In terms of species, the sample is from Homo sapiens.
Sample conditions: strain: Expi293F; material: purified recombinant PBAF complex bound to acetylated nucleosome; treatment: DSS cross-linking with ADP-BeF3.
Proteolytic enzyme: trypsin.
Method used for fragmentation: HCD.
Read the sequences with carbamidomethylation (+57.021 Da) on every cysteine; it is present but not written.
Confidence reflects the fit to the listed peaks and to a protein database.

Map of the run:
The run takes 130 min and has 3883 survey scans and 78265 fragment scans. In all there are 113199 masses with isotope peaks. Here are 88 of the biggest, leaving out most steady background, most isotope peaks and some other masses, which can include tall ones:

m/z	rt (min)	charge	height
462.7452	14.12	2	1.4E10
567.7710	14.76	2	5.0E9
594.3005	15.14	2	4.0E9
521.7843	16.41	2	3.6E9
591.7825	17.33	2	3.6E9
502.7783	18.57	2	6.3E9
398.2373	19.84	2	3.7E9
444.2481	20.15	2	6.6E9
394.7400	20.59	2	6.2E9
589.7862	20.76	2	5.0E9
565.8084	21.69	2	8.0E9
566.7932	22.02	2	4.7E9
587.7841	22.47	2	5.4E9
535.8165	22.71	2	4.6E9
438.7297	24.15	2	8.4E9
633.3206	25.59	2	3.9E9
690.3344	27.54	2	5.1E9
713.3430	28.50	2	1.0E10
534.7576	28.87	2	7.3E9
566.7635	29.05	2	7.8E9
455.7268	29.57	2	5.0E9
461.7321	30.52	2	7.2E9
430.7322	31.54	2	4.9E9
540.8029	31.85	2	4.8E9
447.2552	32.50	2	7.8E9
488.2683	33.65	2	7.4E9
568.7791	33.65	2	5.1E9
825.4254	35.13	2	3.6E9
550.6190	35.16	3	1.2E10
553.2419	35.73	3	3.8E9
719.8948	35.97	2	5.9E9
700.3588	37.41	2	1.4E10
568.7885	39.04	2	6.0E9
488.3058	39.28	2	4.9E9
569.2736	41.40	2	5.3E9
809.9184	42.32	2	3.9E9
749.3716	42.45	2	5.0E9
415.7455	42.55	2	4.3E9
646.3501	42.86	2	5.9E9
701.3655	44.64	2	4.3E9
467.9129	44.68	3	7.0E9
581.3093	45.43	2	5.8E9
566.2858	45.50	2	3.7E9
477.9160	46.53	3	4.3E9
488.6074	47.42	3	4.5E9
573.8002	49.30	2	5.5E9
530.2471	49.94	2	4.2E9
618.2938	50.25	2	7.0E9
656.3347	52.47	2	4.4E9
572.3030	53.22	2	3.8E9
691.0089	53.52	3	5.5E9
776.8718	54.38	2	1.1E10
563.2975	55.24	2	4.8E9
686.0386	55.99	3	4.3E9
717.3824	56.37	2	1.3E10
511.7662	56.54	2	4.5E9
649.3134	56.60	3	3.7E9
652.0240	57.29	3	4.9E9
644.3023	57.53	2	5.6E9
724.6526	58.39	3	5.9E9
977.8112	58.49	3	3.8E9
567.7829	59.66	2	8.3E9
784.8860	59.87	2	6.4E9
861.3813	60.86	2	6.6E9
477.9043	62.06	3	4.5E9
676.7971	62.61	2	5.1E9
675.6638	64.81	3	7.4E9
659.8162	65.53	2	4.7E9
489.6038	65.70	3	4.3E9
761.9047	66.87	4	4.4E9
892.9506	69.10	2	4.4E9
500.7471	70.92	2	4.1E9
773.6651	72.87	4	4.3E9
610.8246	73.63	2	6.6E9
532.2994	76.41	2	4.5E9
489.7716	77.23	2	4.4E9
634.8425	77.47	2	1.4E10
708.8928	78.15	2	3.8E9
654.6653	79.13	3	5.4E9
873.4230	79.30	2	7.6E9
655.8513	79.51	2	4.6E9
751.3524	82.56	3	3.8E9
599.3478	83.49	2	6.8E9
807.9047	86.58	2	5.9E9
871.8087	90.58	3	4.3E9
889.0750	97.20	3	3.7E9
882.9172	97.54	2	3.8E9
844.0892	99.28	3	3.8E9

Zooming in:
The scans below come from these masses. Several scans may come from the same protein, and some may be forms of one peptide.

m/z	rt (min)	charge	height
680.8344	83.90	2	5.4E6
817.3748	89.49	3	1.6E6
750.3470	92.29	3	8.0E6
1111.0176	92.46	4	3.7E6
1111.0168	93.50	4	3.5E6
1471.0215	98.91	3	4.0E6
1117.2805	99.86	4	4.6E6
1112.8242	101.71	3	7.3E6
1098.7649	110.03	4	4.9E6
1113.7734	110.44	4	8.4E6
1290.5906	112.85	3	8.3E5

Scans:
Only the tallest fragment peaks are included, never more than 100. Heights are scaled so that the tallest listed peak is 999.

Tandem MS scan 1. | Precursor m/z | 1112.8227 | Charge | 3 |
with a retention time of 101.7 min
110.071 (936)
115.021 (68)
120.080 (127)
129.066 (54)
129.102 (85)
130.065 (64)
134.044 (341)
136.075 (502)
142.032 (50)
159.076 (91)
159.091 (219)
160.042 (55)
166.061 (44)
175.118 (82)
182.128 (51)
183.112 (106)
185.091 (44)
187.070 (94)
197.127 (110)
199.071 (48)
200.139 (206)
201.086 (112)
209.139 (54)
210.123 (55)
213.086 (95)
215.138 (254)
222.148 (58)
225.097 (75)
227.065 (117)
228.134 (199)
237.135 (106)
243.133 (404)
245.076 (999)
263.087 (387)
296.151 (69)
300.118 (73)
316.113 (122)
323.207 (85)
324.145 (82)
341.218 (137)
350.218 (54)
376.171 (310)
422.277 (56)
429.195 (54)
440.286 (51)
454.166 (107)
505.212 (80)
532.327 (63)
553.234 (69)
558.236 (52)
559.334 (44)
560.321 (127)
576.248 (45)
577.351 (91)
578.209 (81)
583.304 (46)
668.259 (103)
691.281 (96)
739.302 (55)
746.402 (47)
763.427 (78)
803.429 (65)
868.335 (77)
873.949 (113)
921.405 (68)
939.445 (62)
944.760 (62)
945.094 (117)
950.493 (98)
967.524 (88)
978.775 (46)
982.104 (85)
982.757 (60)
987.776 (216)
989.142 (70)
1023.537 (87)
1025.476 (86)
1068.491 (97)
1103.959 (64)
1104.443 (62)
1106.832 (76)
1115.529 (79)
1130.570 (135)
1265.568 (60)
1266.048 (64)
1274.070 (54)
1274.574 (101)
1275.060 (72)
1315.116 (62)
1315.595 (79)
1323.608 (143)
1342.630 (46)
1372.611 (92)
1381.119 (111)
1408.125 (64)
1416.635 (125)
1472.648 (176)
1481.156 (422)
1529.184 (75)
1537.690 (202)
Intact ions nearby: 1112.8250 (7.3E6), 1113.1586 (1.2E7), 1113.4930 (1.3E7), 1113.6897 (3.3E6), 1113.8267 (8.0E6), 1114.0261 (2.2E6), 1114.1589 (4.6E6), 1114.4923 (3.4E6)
Matches:
#1 QVLVHWGFYPDSYDTWVHSNDVDAEIED (confident, 99%)
From: SWI/SNF complex subunit SMARCC1 (SMARCC1, Q92922)
Marked peaks:
- y2-H2O, 245.08
- imm(H), 110.07
- imm(Y), 136.08
- b25++, 1481.16
- internal-EI, 243.13
- y2, 263.09
- y1, 134.04
- y3, 376.17
- internal-EI-CO, 215.14
- imm(W), 159.09
- a2, 200.14
- b26++, 1537.69
- b2, 228.13
- b25-NH3++, 1472.65
- b22++, 1323.61
- b3, 341.22
- b9, 1130.57
- b5-NH3, 560.32
- imm(F), 120.08
- b24++, 1416.64
- internal-DAE, 316.11
- internal-AE, 201.09
- b23++, 1381.12
- internal-HSND, 454.17
- internal-VH, 237.14
- b21++ isotope, 1274.57
- b8-NH3, 950.49
- y6, 691.28
- internal-PD, 213.09
- internal-DA, 187.07
- b23-NH3++, 1372.61
- internal-DA-CO, 159.08
- b3-H2O, 323.21
- internal-HW, 324.15
- internal-PDSYD, 578.21
- y4, 505.21
- b6, 763.43
- prec-H2O+++, 1106.83
- internal-HS, 225.10
- b26-NH3++, 1529.18
- internal-PDS, 300.12
- internal-HW-CO, 296.15
- b24-NH3++, 1408.13
- y19++, 1103.96
- b21-NH3++, 1265.57
- b4-H2O, 422.28
- b2-H2O, 210.12
- internal-VH-CO, 209.14
- internal-LVH, 350.22
- internal-DAEI, 429.20
- b21++, 1274.07
- y5-H2O, 558.24
- b4, 440.29
- b6-NH3, 746.40
- y5, 576.25
- internal-PD-CO, 185.09
- b5-H2O, 559.33

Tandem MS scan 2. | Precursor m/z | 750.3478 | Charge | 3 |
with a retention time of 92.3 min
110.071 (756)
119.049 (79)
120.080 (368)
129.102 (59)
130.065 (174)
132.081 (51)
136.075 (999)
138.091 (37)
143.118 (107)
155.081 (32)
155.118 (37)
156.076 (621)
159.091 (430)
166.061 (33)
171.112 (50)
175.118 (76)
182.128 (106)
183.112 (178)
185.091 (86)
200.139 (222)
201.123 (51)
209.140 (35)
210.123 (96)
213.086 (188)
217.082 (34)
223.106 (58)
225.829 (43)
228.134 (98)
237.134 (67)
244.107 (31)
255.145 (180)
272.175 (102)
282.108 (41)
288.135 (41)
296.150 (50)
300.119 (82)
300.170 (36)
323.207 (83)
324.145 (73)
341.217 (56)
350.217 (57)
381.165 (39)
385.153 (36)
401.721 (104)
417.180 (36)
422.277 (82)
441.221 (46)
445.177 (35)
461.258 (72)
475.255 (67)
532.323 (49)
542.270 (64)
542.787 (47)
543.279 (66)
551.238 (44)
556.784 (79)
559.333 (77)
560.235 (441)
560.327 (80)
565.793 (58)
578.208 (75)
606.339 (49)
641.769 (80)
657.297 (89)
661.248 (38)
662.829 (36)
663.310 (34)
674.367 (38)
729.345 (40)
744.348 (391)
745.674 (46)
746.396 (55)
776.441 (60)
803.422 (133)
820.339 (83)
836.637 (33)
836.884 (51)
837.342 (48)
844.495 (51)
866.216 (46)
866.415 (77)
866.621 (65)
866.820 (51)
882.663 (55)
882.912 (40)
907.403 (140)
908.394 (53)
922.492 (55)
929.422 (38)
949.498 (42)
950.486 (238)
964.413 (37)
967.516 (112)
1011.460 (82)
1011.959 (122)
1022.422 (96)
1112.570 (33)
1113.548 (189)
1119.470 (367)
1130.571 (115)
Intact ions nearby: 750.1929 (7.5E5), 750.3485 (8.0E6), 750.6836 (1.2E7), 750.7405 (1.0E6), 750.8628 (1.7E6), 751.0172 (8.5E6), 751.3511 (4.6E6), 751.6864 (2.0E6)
Compared with scan 1, the neutral mass is about 1087.42 Da lighter. Shared peaks include that scan's b2, b3 and b9. Moved by the same mass, divided by the ion's charge: scan 1's y19++ to 560.24 (y9++ here).
Matches:
#1 QVLVHWGFYPDSYDTWVH (confident, 99%)
From: SWI/SNF complex subunit SMARCC1 (SMARCC1, Q92922)
Marked peaks:
- imm(Y), 136.08
- imm(H), 110.07
- y1, 156.08
- y9++, 560.24
- imm(W), 159.09
- prec-H2O+++, 744.35
- imm(F), 120.08
- y9, 1119.47
- b8-NH3, 950.49
- a2, 200.14
- b9-NH3, 1113.55
- internal-PD, 213.09
- y2, 255.15
- y7, 907.40
- b7-NH3, 803.42
- y16++ isotope, 1011.96
- b9, 1130.57
- b8, 967.52
- b7-H2O++, 401.72
- b2, 228.13
- y8, 1022.42
- b2-H2O, 210.12
- y5, 657.30
- internal-PD-CO, 185.09
- b3-H2O, 323.21
- internal-PDS, 300.12
- y16++, 1011.46
- b4-H2O, 422.28
- y10++, 641.77
- b9-H2O++, 556.78
- b5-H2O, 559.33
- internal-PDSYD, 578.21
- internal-HW, 324.15
- b8-H2O++, 475.26
- y2-H2O, 237.13
- y4, 542.27
- b9++, 565.79
- internal-LVH, 350.22
- b3, 341.22
- b6-NH3, 746.40
- internal-HW-CO, 296.15
- y3, 441.22
- y9-H2O++, 551.24
- b8-H2O, 949.50
- internal-TW, 288.14
- internal-PDS-H2O, 282.11
- internal-HWG, 381.17
- b11-H2O++, 662.83
- internal-DT, 217.08
- b11-NH3++, 663.31
- b9-H2O, 1112.57
- internal-WG, 244.11

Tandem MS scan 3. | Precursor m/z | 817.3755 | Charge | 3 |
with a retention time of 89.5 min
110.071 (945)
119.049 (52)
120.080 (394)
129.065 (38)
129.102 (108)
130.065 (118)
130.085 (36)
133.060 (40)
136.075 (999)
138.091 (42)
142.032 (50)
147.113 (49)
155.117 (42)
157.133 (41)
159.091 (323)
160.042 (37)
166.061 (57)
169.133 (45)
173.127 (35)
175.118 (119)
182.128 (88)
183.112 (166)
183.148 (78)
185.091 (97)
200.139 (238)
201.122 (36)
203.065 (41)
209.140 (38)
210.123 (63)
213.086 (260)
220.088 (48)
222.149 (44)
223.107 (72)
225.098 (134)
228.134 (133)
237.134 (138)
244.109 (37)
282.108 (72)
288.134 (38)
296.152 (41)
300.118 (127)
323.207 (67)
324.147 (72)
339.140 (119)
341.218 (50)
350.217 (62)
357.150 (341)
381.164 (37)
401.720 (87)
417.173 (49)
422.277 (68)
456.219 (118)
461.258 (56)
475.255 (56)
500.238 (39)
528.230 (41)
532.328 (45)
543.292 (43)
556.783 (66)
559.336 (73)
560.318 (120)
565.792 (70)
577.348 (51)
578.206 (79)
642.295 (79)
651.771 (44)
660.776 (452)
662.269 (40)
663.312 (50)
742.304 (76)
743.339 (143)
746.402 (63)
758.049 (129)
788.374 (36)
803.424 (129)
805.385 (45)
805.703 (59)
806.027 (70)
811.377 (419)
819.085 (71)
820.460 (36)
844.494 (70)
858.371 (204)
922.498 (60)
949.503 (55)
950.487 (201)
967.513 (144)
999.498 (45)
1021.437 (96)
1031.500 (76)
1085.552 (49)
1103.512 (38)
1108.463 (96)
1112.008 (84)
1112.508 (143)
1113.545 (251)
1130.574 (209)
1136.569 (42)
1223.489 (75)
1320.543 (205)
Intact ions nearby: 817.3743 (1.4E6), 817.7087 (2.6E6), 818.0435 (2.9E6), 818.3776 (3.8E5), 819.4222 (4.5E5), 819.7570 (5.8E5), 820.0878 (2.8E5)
Against scan 2, the neutral mass is about 201.08 Da heavier. The peaks in common include that scan's b2, b3, b8, b9 and b9++. Shifted by that mass: scan 2's y1 to 357.15 (y3 here), y2 to 456.22 (y4 here), y3 to 642.30 (y5 here), y4 to 743.34 (y6 here), y5 to 858.37 (y7 here).
Matches:
#1 QVLVHWGFYPDSYDTWVHSN (confident, 99%)
From: SWI/SNF complex subunit SMARCC1 (SMARCC1, Q92922)
Marked peaks:
- imm(Y), 136.08
- imm(H), 110.07
- y11++, 660.78
- prec-H2O+++, 811.38
- imm(F), 120.08
- y3, 357.15
- imm(W), 159.09
- internal-PD, 213.09
- b9-NH3, 1113.55
- a2, 200.14
- b9, 1130.57
- y11, 1320.54
- y7, 858.37
- b8-NH3, 950.49
- b8, 967.51
- y6, 743.34
- y18++ isotope, 1112.51
- internal-VH, 237.13
- internal-HS, 225.10
- b2, 228.13
- b7-NH3, 803.42
- internal-PDS, 300.12
- b5-NH3, 560.32
- y3-H2O, 339.14
- y4, 456.22
- internal-PD-CO, 185.09
- y8, 1021.44
- y9, 1108.46
- b7-H2O++, 401.72
- y18++, 1112.01
- internal-PDSYD, 578.21
- y5, 642.30
- y12++, 742.30
- y10, 1223.49
- b5-H2O, 559.34
- internal-PDS-H2O, 282.11
- internal-HW, 324.15
- b9++, 565.79
- b4-H2O, 422.28
- b3-H2O, 323.21
- b9-H2O++, 556.78
- b6-NH3, 746.40
- b2-H2O, 210.12
- internal-LVH, 350.22
- b8-H2O++, 475.26
- b8-H2O, 949.50
- b5, 577.35
- b3, 341.22
- b11-NH3++, 663.31
- y11-H2O++, 651.77
- y2-NH3, 203.07
- internal-HWGF, 528.23
- internal-HW-CO, 296.15
- y1, 133.06
- internal-VH-CO, 209.14
- internal-TW, 288.13
- internal-HWG, 381.16
- internal-WG, 244.11
- b13-NH3++, 788.37

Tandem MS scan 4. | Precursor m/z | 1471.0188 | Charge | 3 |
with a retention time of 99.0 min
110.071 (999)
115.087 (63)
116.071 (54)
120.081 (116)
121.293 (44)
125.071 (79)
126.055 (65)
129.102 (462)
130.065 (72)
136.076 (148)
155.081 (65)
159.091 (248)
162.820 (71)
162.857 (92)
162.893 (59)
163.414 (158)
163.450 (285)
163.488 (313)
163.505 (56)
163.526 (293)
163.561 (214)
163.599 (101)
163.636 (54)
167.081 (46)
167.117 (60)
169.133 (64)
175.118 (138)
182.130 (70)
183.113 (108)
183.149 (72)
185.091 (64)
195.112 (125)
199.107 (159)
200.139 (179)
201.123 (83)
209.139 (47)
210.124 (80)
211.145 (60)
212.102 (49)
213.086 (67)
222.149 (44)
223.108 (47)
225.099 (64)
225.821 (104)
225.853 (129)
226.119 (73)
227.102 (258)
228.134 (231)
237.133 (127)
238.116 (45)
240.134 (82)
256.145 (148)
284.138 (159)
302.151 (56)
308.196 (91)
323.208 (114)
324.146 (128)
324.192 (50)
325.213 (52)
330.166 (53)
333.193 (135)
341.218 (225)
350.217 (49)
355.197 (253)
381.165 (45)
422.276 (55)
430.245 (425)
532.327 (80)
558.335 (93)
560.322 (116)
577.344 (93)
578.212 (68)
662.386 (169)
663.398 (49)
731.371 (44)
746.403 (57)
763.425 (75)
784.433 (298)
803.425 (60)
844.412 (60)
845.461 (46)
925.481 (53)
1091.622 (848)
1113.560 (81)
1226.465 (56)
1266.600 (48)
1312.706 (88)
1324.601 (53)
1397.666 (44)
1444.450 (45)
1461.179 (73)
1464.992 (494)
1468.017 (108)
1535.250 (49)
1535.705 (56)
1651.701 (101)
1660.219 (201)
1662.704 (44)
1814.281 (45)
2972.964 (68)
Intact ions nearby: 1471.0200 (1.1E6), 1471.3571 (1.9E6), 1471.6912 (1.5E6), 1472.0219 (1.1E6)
Matches:
#1 QVLVHWGFYPDSYDTWVHSN[Deamidated]DVDAEIEDPPIPEKPWK at M+1 (fairly confident, 90%)
From: SWI/SNF complex subunit SMARCC1 (SMARCC1, Q92922)
Marked peaks:
- imm(H), 110.07
- y9, 1091.62
- y1-H2O, 129.10
- y3, 430.25
- y6, 784.43
- internal-PE, 227.10
- internal-PEK, 355.20
- imm(W), 159.09
- b2, 228.13
- b3, 341.22
- b28++, 1660.22
- a2, 200.14
- internal-PPIPEK, 662.39
- internal-PE-CO, 199.11
- internal-PW, 284.14
- imm(Y), 136.08
- internal-PW-CO, 256.15
- y2, 333.19
- internal-HW, 324.15
- internal-VH, 237.13
- internal-PP, 195.11
- b5-NH3, 560.32
- imm(F), 120.08
- b3-H2O, 323.21
- b28-NH3++, 1651.70
- b5, 577.34
- y4, 558.34
- internal-PPI, 308.20
- b9-NH3, 1113.56
- b2-H2O, 210.12
- b6, 763.43
- internal-PI-CO, 183.15
- internal-PDSYD, 578.21
- internal-PD, 213.09
- internal-PD-CO, 185.09
- internal-HS, 225.10
- internal-PI, 211.15
- internal-PP-CO, 167.12
- b7-NH3, 803.43
- b6-NH3, 746.40
- b4-H2O, 422.28
- b3-NH3, 324.19
- internal-LVH, 350.22
- internal-VH-CO, 209.14
- internal-HWG, 381.17

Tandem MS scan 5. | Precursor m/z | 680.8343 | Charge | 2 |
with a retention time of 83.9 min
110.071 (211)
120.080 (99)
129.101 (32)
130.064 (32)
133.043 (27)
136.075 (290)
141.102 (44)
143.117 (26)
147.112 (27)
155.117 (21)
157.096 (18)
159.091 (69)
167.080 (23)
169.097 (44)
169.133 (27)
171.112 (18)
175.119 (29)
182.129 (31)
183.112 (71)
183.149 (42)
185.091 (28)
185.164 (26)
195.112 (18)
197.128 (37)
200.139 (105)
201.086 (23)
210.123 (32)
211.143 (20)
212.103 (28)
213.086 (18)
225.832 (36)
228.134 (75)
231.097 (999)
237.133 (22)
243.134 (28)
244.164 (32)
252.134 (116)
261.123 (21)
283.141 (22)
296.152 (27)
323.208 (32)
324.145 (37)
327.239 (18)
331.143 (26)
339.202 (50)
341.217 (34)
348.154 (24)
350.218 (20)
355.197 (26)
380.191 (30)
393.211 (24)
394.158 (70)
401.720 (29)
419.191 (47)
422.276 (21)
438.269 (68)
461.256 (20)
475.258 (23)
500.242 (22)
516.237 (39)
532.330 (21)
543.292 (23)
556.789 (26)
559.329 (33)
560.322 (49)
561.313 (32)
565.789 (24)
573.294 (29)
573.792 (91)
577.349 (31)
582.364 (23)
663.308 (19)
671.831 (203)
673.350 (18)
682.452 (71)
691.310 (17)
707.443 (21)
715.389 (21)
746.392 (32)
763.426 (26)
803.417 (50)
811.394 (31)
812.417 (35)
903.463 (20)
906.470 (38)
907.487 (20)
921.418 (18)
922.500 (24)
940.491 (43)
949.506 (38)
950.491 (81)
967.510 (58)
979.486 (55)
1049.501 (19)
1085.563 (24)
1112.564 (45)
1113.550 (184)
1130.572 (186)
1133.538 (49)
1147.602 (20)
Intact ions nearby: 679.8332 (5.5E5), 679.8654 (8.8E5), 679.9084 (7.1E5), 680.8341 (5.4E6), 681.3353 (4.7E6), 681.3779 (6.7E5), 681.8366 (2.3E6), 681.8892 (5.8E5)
Compared with scan 2, the neutral mass is about 888.37 Da lighter. Shared peaks include scan 2's b2, b3, b8, b9 and b9++. Shifted by that mass: scan 2's y9 to 231.10 (y2 here).
Matches:
#1 QVLVHWGFYPD (confident, 99%)
From: SWI/SNF complex subunit SMARCC1 (SMARCC1, Q92922)
Marked peaks:
- y2, 231.10
- imm(Y), 136.08
- imm(H), 110.07
- prec-H2O++, 671.83
- b9, 1130.57
- b9-NH3, 1113.55
- a2, 200.14
- imm(F), 120.08
- b8-NH3, 950.49
- b2, 228.13
- y3, 394.16
- imm(W), 159.09
- b8, 967.51
- b7-NH3, 803.42
- y9, 1133.54
- b5-NH3, 560.32
- b9-H2O, 1112.56
- b8-H2O, 949.51
- internal-HW, 324.15
- b3, 341.22
- b5-H2O, 559.33
- b2-H2O, 210.12
- b3-H2O, 323.21
- b6-NH3, 746.39
- b5, 577.35
- b7-H2O++, 401.72
- b6, 763.43
- b9-H2O++, 556.79
- b9++, 565.79
- b8-H2O++, 475.26
- internal-VH, 237.13
- b4-H2O, 422.28
- internal-YP, 261.12
- internal-LVH, 350.22
- y2-H2O, 213.09

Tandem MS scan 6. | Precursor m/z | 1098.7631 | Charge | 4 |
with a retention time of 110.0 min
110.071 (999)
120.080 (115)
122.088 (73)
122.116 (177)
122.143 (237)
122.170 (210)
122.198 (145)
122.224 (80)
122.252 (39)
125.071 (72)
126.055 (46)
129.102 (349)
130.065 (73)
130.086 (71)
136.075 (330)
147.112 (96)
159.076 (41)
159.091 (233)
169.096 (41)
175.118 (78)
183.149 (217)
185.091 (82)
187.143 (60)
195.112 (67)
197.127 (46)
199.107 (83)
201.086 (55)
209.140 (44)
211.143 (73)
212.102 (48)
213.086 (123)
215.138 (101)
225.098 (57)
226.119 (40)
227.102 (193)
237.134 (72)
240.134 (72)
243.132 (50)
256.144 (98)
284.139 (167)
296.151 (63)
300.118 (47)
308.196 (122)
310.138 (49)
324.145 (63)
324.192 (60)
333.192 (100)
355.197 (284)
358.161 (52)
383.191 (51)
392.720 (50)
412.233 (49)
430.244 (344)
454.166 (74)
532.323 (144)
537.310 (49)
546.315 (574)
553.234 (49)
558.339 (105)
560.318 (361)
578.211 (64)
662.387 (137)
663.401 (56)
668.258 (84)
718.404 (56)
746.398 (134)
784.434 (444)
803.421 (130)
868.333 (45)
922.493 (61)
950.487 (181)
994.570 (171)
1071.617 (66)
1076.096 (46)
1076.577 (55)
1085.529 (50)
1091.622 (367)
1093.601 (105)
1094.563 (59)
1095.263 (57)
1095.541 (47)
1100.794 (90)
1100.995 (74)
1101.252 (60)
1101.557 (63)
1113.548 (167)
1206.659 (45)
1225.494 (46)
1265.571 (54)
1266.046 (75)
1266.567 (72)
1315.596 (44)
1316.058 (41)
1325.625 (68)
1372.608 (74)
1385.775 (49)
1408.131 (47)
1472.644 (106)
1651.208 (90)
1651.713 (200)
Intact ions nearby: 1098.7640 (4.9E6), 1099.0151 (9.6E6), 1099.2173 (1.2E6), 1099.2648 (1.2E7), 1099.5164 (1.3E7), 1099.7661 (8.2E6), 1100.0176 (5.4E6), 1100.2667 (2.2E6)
Matches:
#1 [Gln->pyro-Glu]-QVLVHWGFYPDSYDTWVHSNDVDAEIEDPPIPEKPWK (confident, 99%)
From: SWI/SNF complex subunit SMARCC1 (SMARCC1, Q92922)
Marked peaks:
- imm(H), 110.07
- y9++, 546.32
- y6, 784.43
- y9, 1091.62
- b5, 560.32
- y1-H2O, 129.10
- y3, 430.24
- imm(Y), 136.08
- internal-PEK, 355.20
- imm(W), 159.09
- internal-PI-CO, 183.15
- b28++ isotope, 1651.71
- internal-PE, 227.10
- b8, 950.49
- y8, 994.57
- b9, 1113.55
- internal-PW, 284.14
- a5, 532.32
- internal-PPIPEK, 662.39
- b6, 746.40
- b7, 803.42
- internal-PD, 213.09
- internal-PPI, 308.20
- imm(F), 120.08
- b25++, 1472.64
- y4, 558.34
- internal-EI-CO, 215.14
- y2, 333.19
- internal-PW-CO, 256.14
- y1, 147.11
- b28++, 1651.21
- internal-PE-CO, 199.11
- internal-PD-CO, 185.09
- internal-HSND, 454.17
- b23++, 1372.61
- internal-PI, 211.14
- internal-VH, 237.13
- y1-NH3, 130.09
- b11, 1325.63
- internal-PP, 195.11
- internal-PDSYD, 578.21
- internal-HW, 324.15
- internal-HW-CO, 296.15
- a8, 922.49
- b3, 324.19
- internal-HS, 225.10
- a6, 718.40
- internal-AE, 201.09
- internal-IED, 358.16
- y6++, 392.72
- internal-EI, 243.13
- y3-H2O, 412.23
- y9-H2O++, 537.31
- internal-DPP, 310.14
- internal-PDS, 300.12
- b24++, 1408.13
- b9-H2O, 1095.54
- y10, 1206.66
- internal-VH-CO, 209.14

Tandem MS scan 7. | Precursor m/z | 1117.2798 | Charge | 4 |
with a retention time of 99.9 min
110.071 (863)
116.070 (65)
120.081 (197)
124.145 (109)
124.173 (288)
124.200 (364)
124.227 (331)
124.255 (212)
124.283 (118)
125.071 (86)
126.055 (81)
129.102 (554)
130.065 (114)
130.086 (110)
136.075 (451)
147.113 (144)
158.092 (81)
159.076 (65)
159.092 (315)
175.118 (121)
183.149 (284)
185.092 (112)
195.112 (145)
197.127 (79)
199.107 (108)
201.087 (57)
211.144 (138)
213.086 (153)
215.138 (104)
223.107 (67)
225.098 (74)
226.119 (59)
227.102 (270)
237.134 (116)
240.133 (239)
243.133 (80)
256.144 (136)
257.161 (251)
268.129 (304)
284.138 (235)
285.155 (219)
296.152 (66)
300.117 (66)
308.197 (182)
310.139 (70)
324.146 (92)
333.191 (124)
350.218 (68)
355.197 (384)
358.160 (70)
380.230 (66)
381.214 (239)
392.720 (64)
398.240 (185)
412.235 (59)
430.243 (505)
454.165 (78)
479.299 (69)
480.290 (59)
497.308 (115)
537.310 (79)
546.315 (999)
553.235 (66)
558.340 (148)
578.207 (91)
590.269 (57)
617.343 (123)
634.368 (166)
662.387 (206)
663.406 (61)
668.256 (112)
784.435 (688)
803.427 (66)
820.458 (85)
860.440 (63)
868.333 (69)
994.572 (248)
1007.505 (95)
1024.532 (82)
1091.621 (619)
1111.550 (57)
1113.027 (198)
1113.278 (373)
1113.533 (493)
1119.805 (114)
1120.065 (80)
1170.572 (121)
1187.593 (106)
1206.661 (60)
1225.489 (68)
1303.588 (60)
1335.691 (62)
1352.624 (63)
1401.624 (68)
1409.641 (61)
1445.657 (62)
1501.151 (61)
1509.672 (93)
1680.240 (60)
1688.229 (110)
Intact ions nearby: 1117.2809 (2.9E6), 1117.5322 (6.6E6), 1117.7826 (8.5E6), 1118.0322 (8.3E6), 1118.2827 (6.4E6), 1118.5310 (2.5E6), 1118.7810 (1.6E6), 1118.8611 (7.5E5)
Matches: unassigned

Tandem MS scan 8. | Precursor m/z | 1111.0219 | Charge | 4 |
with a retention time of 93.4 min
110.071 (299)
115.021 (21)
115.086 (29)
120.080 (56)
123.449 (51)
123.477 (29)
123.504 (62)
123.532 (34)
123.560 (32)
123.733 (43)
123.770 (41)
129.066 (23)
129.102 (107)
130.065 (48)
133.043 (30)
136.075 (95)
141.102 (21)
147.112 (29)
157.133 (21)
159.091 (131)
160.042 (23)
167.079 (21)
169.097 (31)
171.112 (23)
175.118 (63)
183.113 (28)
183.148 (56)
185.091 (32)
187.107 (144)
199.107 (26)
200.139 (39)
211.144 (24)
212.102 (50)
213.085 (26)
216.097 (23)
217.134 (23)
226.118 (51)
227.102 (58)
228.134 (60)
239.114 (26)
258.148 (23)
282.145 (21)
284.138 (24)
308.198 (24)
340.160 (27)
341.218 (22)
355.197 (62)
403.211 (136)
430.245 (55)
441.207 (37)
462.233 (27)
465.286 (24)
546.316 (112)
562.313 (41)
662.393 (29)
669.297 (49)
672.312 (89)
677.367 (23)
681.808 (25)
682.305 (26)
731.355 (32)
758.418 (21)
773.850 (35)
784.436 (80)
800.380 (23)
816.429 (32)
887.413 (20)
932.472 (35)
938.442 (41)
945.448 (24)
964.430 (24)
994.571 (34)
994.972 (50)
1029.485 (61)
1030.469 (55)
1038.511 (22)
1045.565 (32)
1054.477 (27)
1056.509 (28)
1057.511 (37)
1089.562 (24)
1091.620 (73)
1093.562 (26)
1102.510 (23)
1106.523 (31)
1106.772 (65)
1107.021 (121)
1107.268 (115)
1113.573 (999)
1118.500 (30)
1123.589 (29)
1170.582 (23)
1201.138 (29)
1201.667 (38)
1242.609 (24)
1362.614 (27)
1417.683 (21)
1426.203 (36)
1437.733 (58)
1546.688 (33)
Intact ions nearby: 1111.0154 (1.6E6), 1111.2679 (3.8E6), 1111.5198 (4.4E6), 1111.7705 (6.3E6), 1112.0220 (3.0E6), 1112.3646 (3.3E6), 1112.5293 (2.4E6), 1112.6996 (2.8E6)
Matches:
#1 QVLVHW[Dioxidation]GFYPDSYDTWVHSNDVDAEIEDPPIPEKPWK (doubtful, 20%)
#2 QVLVHWGFYPDSYDTW[Dioxidation]VHSNDVDAEIEDPPIPEKPWK (doubtful, 10%)
#3 other (leaning, 70%)
Same sequence; the site is what is uncertain.
From: SWI/SNF complex subunit SMARCC1 (SMARCC1, Q92922), if the peptide is right
Marked peaks, taking the likeliest candidate:
- imm(H), 110.07
- imm(W), 159.09
- prec-NH3++++ isotope, 1107.02
- prec-NH3++++ 2nd isotope, 1107.27
- y9++, 546.32
- y1-H2O, 129.10
- imm(Y), 136.08
- y6, 784.44
- y9, 1091.62
- prec-NH3++++, 1106.77
- internal-PEK, 355.20
- b2, 228.13
- imm(F), 120.08
- y3, 430.25
- a2, 200.14
- y8, 994.57
- prec-H2O++++, 1106.52
- y1, 147.11
- b17-H2O++, 1054.48
- internal-PPI, 308.20
- b3, 341.22

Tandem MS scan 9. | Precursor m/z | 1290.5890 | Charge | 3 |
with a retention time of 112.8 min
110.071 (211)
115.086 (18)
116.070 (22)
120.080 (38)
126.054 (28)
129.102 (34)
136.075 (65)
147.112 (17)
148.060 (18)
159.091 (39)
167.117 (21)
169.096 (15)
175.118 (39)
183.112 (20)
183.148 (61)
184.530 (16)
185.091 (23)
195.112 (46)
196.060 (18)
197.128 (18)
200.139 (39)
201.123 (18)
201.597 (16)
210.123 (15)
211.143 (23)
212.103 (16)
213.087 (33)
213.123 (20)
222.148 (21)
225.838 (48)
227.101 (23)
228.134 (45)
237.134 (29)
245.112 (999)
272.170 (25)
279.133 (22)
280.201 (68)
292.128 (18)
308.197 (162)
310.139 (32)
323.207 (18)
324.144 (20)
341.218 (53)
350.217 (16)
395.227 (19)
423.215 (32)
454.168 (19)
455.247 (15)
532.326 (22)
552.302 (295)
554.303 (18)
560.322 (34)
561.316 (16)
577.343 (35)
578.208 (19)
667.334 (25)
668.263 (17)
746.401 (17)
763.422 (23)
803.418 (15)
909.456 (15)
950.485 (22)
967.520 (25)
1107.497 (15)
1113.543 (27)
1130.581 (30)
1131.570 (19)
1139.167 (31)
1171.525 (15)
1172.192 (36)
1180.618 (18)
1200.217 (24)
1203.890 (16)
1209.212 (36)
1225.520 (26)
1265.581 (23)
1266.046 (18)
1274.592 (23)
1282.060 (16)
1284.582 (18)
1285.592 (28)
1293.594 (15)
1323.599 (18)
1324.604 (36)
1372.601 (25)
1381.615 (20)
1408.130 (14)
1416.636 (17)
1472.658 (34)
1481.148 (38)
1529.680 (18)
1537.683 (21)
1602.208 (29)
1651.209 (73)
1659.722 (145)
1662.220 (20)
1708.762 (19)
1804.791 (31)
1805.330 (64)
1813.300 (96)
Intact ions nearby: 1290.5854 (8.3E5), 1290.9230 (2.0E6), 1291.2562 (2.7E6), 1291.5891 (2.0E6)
Relative to scan 1, this peptide measures about 533.30 Da heavier. Recurring here: scan 1's b2, b3, b6, b9, b22++, b24++, b25++ and b26++. Moved by the same mass: scan 1's y1 to 667.33 (y6 here), y3 to 909.46 (y8 here).
Matches:
#1 QVLVHWGFYPDSYDTWVHSNDVDAEIEDPPIPE (fairly confident, 90%)
From: SWI/SNF complex subunit SMARCC1 (SMARCC1, Q92922)
Marked peaks:
- y2, 245.11
- y5, 552.30
- imm(H), 110.07
- internal-PPI, 308.20
- b28++, 1659.72
- b31++, 1813.30
- b28-NH3++, 1651.21
- imm(Y), 136.08
- internal-PI-CO, 183.15
- b3, 341.22
- internal-PP, 195.11
- b2, 228.13
- imm(W), 159.09
- a2, 200.14
- b25++, 1481.15
- imm(F), 120.08
- b5, 577.34
- b5-NH3, 560.32
- b25-NH3++, 1472.66
- internal-PD, 213.09
- internal-DPP, 310.14
- internal-VHW, 423.22
- b31-NH3++, 1804.79
- b9, 1130.58
- b27++, 1602.21
- internal-VH, 237.13
- b9-NH3, 1113.54
- b8, 967.52
- y6, 667.33
- b23-NH3++, 1372.60
- y2-H2O, 227.10
- internal-PI, 211.14
- b6, 763.42
- internal-PD-CO, 185.09
- b8-NH3, 950.49
- internal-PP-CO, 167.12
- b26++, 1537.68
- internal-HW, 324.14
- internal-HSND, 454.17
- internal-PDSYD, 578.21
- b3-H2O, 323.21
- b22++, 1323.60
- prec-H2O+++, 1284.58
- y1, 148.06
- b24++, 1416.64
- b6-NH3, 746.40
- internal-LVH, 350.22
- b18-NH3++, 1107.50
- b2-H2O, 210.12
- y8, 909.46
- y4, 455.25
- b7-NH3, 803.42
- b24-NH3++, 1408.13

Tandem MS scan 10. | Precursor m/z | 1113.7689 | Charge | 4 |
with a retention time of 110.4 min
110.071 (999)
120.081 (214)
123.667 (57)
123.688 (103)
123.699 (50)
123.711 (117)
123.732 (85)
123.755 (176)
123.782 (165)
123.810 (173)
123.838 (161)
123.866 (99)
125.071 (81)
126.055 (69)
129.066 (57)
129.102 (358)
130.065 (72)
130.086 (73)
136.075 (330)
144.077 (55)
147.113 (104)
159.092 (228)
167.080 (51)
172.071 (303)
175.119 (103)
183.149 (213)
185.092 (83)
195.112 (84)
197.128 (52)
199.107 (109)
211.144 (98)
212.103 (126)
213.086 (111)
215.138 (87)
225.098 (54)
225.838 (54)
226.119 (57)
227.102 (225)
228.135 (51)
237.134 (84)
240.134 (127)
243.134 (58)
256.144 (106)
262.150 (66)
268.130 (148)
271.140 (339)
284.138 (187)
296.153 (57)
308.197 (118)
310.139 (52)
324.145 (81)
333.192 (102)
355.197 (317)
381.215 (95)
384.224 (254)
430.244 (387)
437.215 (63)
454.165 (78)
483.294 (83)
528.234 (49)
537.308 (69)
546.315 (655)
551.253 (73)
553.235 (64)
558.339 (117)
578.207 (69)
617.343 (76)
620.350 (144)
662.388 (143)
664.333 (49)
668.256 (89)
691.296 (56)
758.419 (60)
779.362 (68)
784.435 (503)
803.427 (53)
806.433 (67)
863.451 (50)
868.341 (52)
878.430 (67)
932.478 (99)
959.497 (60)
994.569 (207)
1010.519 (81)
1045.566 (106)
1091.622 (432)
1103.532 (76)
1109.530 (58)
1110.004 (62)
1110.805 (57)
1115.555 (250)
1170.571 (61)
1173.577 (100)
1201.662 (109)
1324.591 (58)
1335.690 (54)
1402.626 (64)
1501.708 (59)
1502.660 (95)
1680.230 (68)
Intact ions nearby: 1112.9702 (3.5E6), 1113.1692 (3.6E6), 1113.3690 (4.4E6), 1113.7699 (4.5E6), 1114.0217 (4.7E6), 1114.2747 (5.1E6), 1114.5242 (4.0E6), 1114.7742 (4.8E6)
Against scan 6, this peptide measures about 60.02 Da heavier. Recurring here: scan 6's y1, y2, y3, y4, y6, y8, y9 and y9++. Moved by the same mass: that scan's b3 to 384.22, b5 to 620.35, b6 to 806.43, b7 to 863.45, b8 to 1010.52.
Matches:
#1 [Carbamyl]-QVLVHWGFYPDSYDTWVHSNDVDAEIEDPPIPEKPWK (fairly confident, 90%)
From: SWI/SNF complex subunit SMARCC1 (SMARCC1, Q92922)
Marked peaks:
- imm(H), 110.07
- y9++, 546.32
- y6, 784.44
- y9, 1091.62
- y3, 430.24
- y1-H2O, 129.10
- b2, 271.14
- imm(Y), 136.08
- internal-PEK, 355.20
- b1, 172.07
- b3, 384.22
- imm(W), 159.09
- internal-PE, 227.10
- imm(F), 120.08
- internal-PI-CO, 183.15
- y8, 994.57
- internal-PW, 284.14
- b5, 620.35
- internal-PPIPEK, 662.39
- internal-PPI, 308.20
- y4, 558.34
- internal-PD, 213.09
- internal-PE-CO, 199.11
- internal-PW-CO, 256.14
- y1, 147.11
- y2, 333.19
- b9, 1173.58
- internal-PI, 211.14
- b25++, 1502.66
- internal-EI-CO, 215.14
- internal-PP, 195.11
- internal-VH, 237.13
- internal-PD-CO, 185.09
- b4, 483.29
- internal-HW, 324.15
- b8, 1010.52
- internal-HSND, 454.17
- y1-NH3, 130.09
- internal-PDSYD, 578.21
- y9-H2O++, 537.31
- b6, 806.43
- y6+++, 262.15
- b23++, 1402.63
- internal-EI, 243.13
- internal-HW-CO, 296.15
- a1, 144.08
- internal-HS, 225.10
- y11, 1335.69
- internal-DPP, 310.14
- b7, 863.45
- internal-HWGF, 528.23

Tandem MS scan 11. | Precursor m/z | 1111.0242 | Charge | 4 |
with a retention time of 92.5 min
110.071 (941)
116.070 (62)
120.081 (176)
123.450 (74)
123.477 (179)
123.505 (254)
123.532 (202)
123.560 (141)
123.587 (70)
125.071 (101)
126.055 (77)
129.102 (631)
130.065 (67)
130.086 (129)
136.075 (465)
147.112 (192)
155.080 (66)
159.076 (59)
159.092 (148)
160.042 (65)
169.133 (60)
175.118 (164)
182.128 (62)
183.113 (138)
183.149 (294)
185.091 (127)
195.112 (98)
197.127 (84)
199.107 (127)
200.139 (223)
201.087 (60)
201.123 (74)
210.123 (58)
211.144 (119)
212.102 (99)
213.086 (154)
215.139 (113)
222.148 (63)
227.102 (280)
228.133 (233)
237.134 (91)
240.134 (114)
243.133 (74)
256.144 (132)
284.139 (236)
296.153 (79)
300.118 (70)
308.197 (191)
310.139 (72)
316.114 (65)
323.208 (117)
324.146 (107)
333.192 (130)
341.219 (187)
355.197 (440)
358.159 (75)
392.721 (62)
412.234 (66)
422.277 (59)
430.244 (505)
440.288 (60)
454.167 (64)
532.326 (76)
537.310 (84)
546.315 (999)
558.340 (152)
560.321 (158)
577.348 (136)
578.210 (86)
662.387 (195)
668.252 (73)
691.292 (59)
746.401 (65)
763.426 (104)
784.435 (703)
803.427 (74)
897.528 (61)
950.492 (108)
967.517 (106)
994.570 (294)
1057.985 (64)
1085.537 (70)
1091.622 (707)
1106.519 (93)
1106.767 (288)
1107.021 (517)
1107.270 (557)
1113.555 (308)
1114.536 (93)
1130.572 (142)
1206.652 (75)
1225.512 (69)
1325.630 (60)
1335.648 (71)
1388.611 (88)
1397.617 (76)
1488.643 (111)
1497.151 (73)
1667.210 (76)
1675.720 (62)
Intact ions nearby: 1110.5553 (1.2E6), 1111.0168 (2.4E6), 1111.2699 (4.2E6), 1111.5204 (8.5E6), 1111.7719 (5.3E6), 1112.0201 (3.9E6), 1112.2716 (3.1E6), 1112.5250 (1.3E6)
Matches:
#1 QVLVHWGFYPDSYDTW[Dioxidation]VHSNDVDAEIEDPPIPEKPWK (doubtful, 30%)
#2 other (leaning, 70%)
From: SWI/SNF complex subunit SMARCC1 (SMARCC1, Q92922), if the peptide is right
Marked peaks:
- y9++, 546.32
- imm(H), 110.07
- y9, 1091.62
- y6, 784.44
- y1-H2O, 129.10
- prec-NH3++++ 2nd isotope, 1107.27
- prec-NH3++++ isotope, 1107.02
- y3, 430.24
- imm(Y), 136.08
- internal-PEK, 355.20
- b9-NH3, 1113.56
- y8, 994.57
- internal-PI-CO, 183.15
- prec-NH3++++, 1106.77
- internal-PE, 227.10
- internal-PW, 284.14
- b2, 228.13
- a2, 200.14
- internal-PPIPEK, 662.39
- y1, 147.11
- internal-PPI, 308.20
- b3, 341.22
- imm(F), 120.08
- b5-NH3, 560.32
- internal-PD, 213.09
- y4, 558.34
- imm(W), 159.09
- b9, 1130.57
- b5, 577.35
- internal-PW-CO, 256.14
- y2, 333.19
- y1-NH3, 130.09
- internal-PE-CO, 199.11
- internal-PD-CO, 185.09
- internal-PI, 211.14
- b3-H2O, 323.21
- internal-EI-CO, 215.14
- b25-NH3++, 1488.64
- b8-NH3, 950.49
- internal-HW, 324.15
- b8, 967.52
- b6, 763.43
- internal-PP, 195.11
- prec-H2O++++, 1106.52
- internal-VH, 237.13
- b23-NH3++, 1388.61
- internal-PDSYD, 578.21
- y9-H2O++, 537.31
- internal-HW-CO, 296.15
- b28-NH3++, 1667.21
- internal-IED, 358.16
- y10, 1206.65
- b7-NH3, 803.43
- internal-EI, 243.13
- b25++, 1497.15
- internal-DPP, 310.14
- internal-PDS, 300.12
- y3-H2O, 412.23
- internal-DAE, 316.11
- b6-NH3, 746.40
- internal-HSND, 454.17
- b28++, 1675.72
- y6++, 392.72
- y7, 897.53
- b4, 440.29
- internal-AE, 201.09
- b11-NH3, 1325.63
- b4-H2O, 422.28
- b2-H2O, 210.12

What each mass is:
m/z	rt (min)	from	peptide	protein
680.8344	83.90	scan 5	QVLVHWGFYPD	SMARCC1
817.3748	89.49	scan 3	QVLVHWGFYPDSYDTWVHSN	SMARCC1
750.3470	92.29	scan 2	QVLVHWGFYPDSYDTWVH	SMARCC1
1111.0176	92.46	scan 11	QVLVHWGFYPDSYDTW[Dioxidation]VHSNDVDAEIEDPPIPEKPWK (only a guess)	SMARCC1, if the peptide is right
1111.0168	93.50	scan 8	QVLVHW[Dioxidation]GFYPDSYDTWVHSNDVDAEIEDPPIPEKPWK (only a guess)	SMARCC1, if the peptide is right
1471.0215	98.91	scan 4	QVLVHWGFYPDSYDTWVHSN[Deamidated]DVDAEIEDPPIPEKPWK at M+1	SMARCC1
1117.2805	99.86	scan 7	no label	-
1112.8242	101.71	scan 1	QVLVHWGFYPDSYDTWVHSNDVDAEIED	SMARCC1
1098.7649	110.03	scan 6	[Gln->pyro-Glu]-QVLVHWGFYPDSYDTWVHSNDVDAEIEDPPIPEKPWK	SMARCC1
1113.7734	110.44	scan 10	[Carbamyl]-QVLVHWGFYPDSYDTWVHSNDVDAEIEDPPIPEKPWK	SMARCC1
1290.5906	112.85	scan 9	QVLVHWGFYPDSYDTWVHSNDVDAEIEDPPIPE	SMARCC1

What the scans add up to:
- Scans 1, 2, 3, 4, 5, 6, 9 and 10: 6 peptides of SWI/SNF complex subunit SMARCC1 (SMARCC1, Q92922). These scans cover residues 228-264 of its 1105 residues. Scans 8 and 11 may belong here too.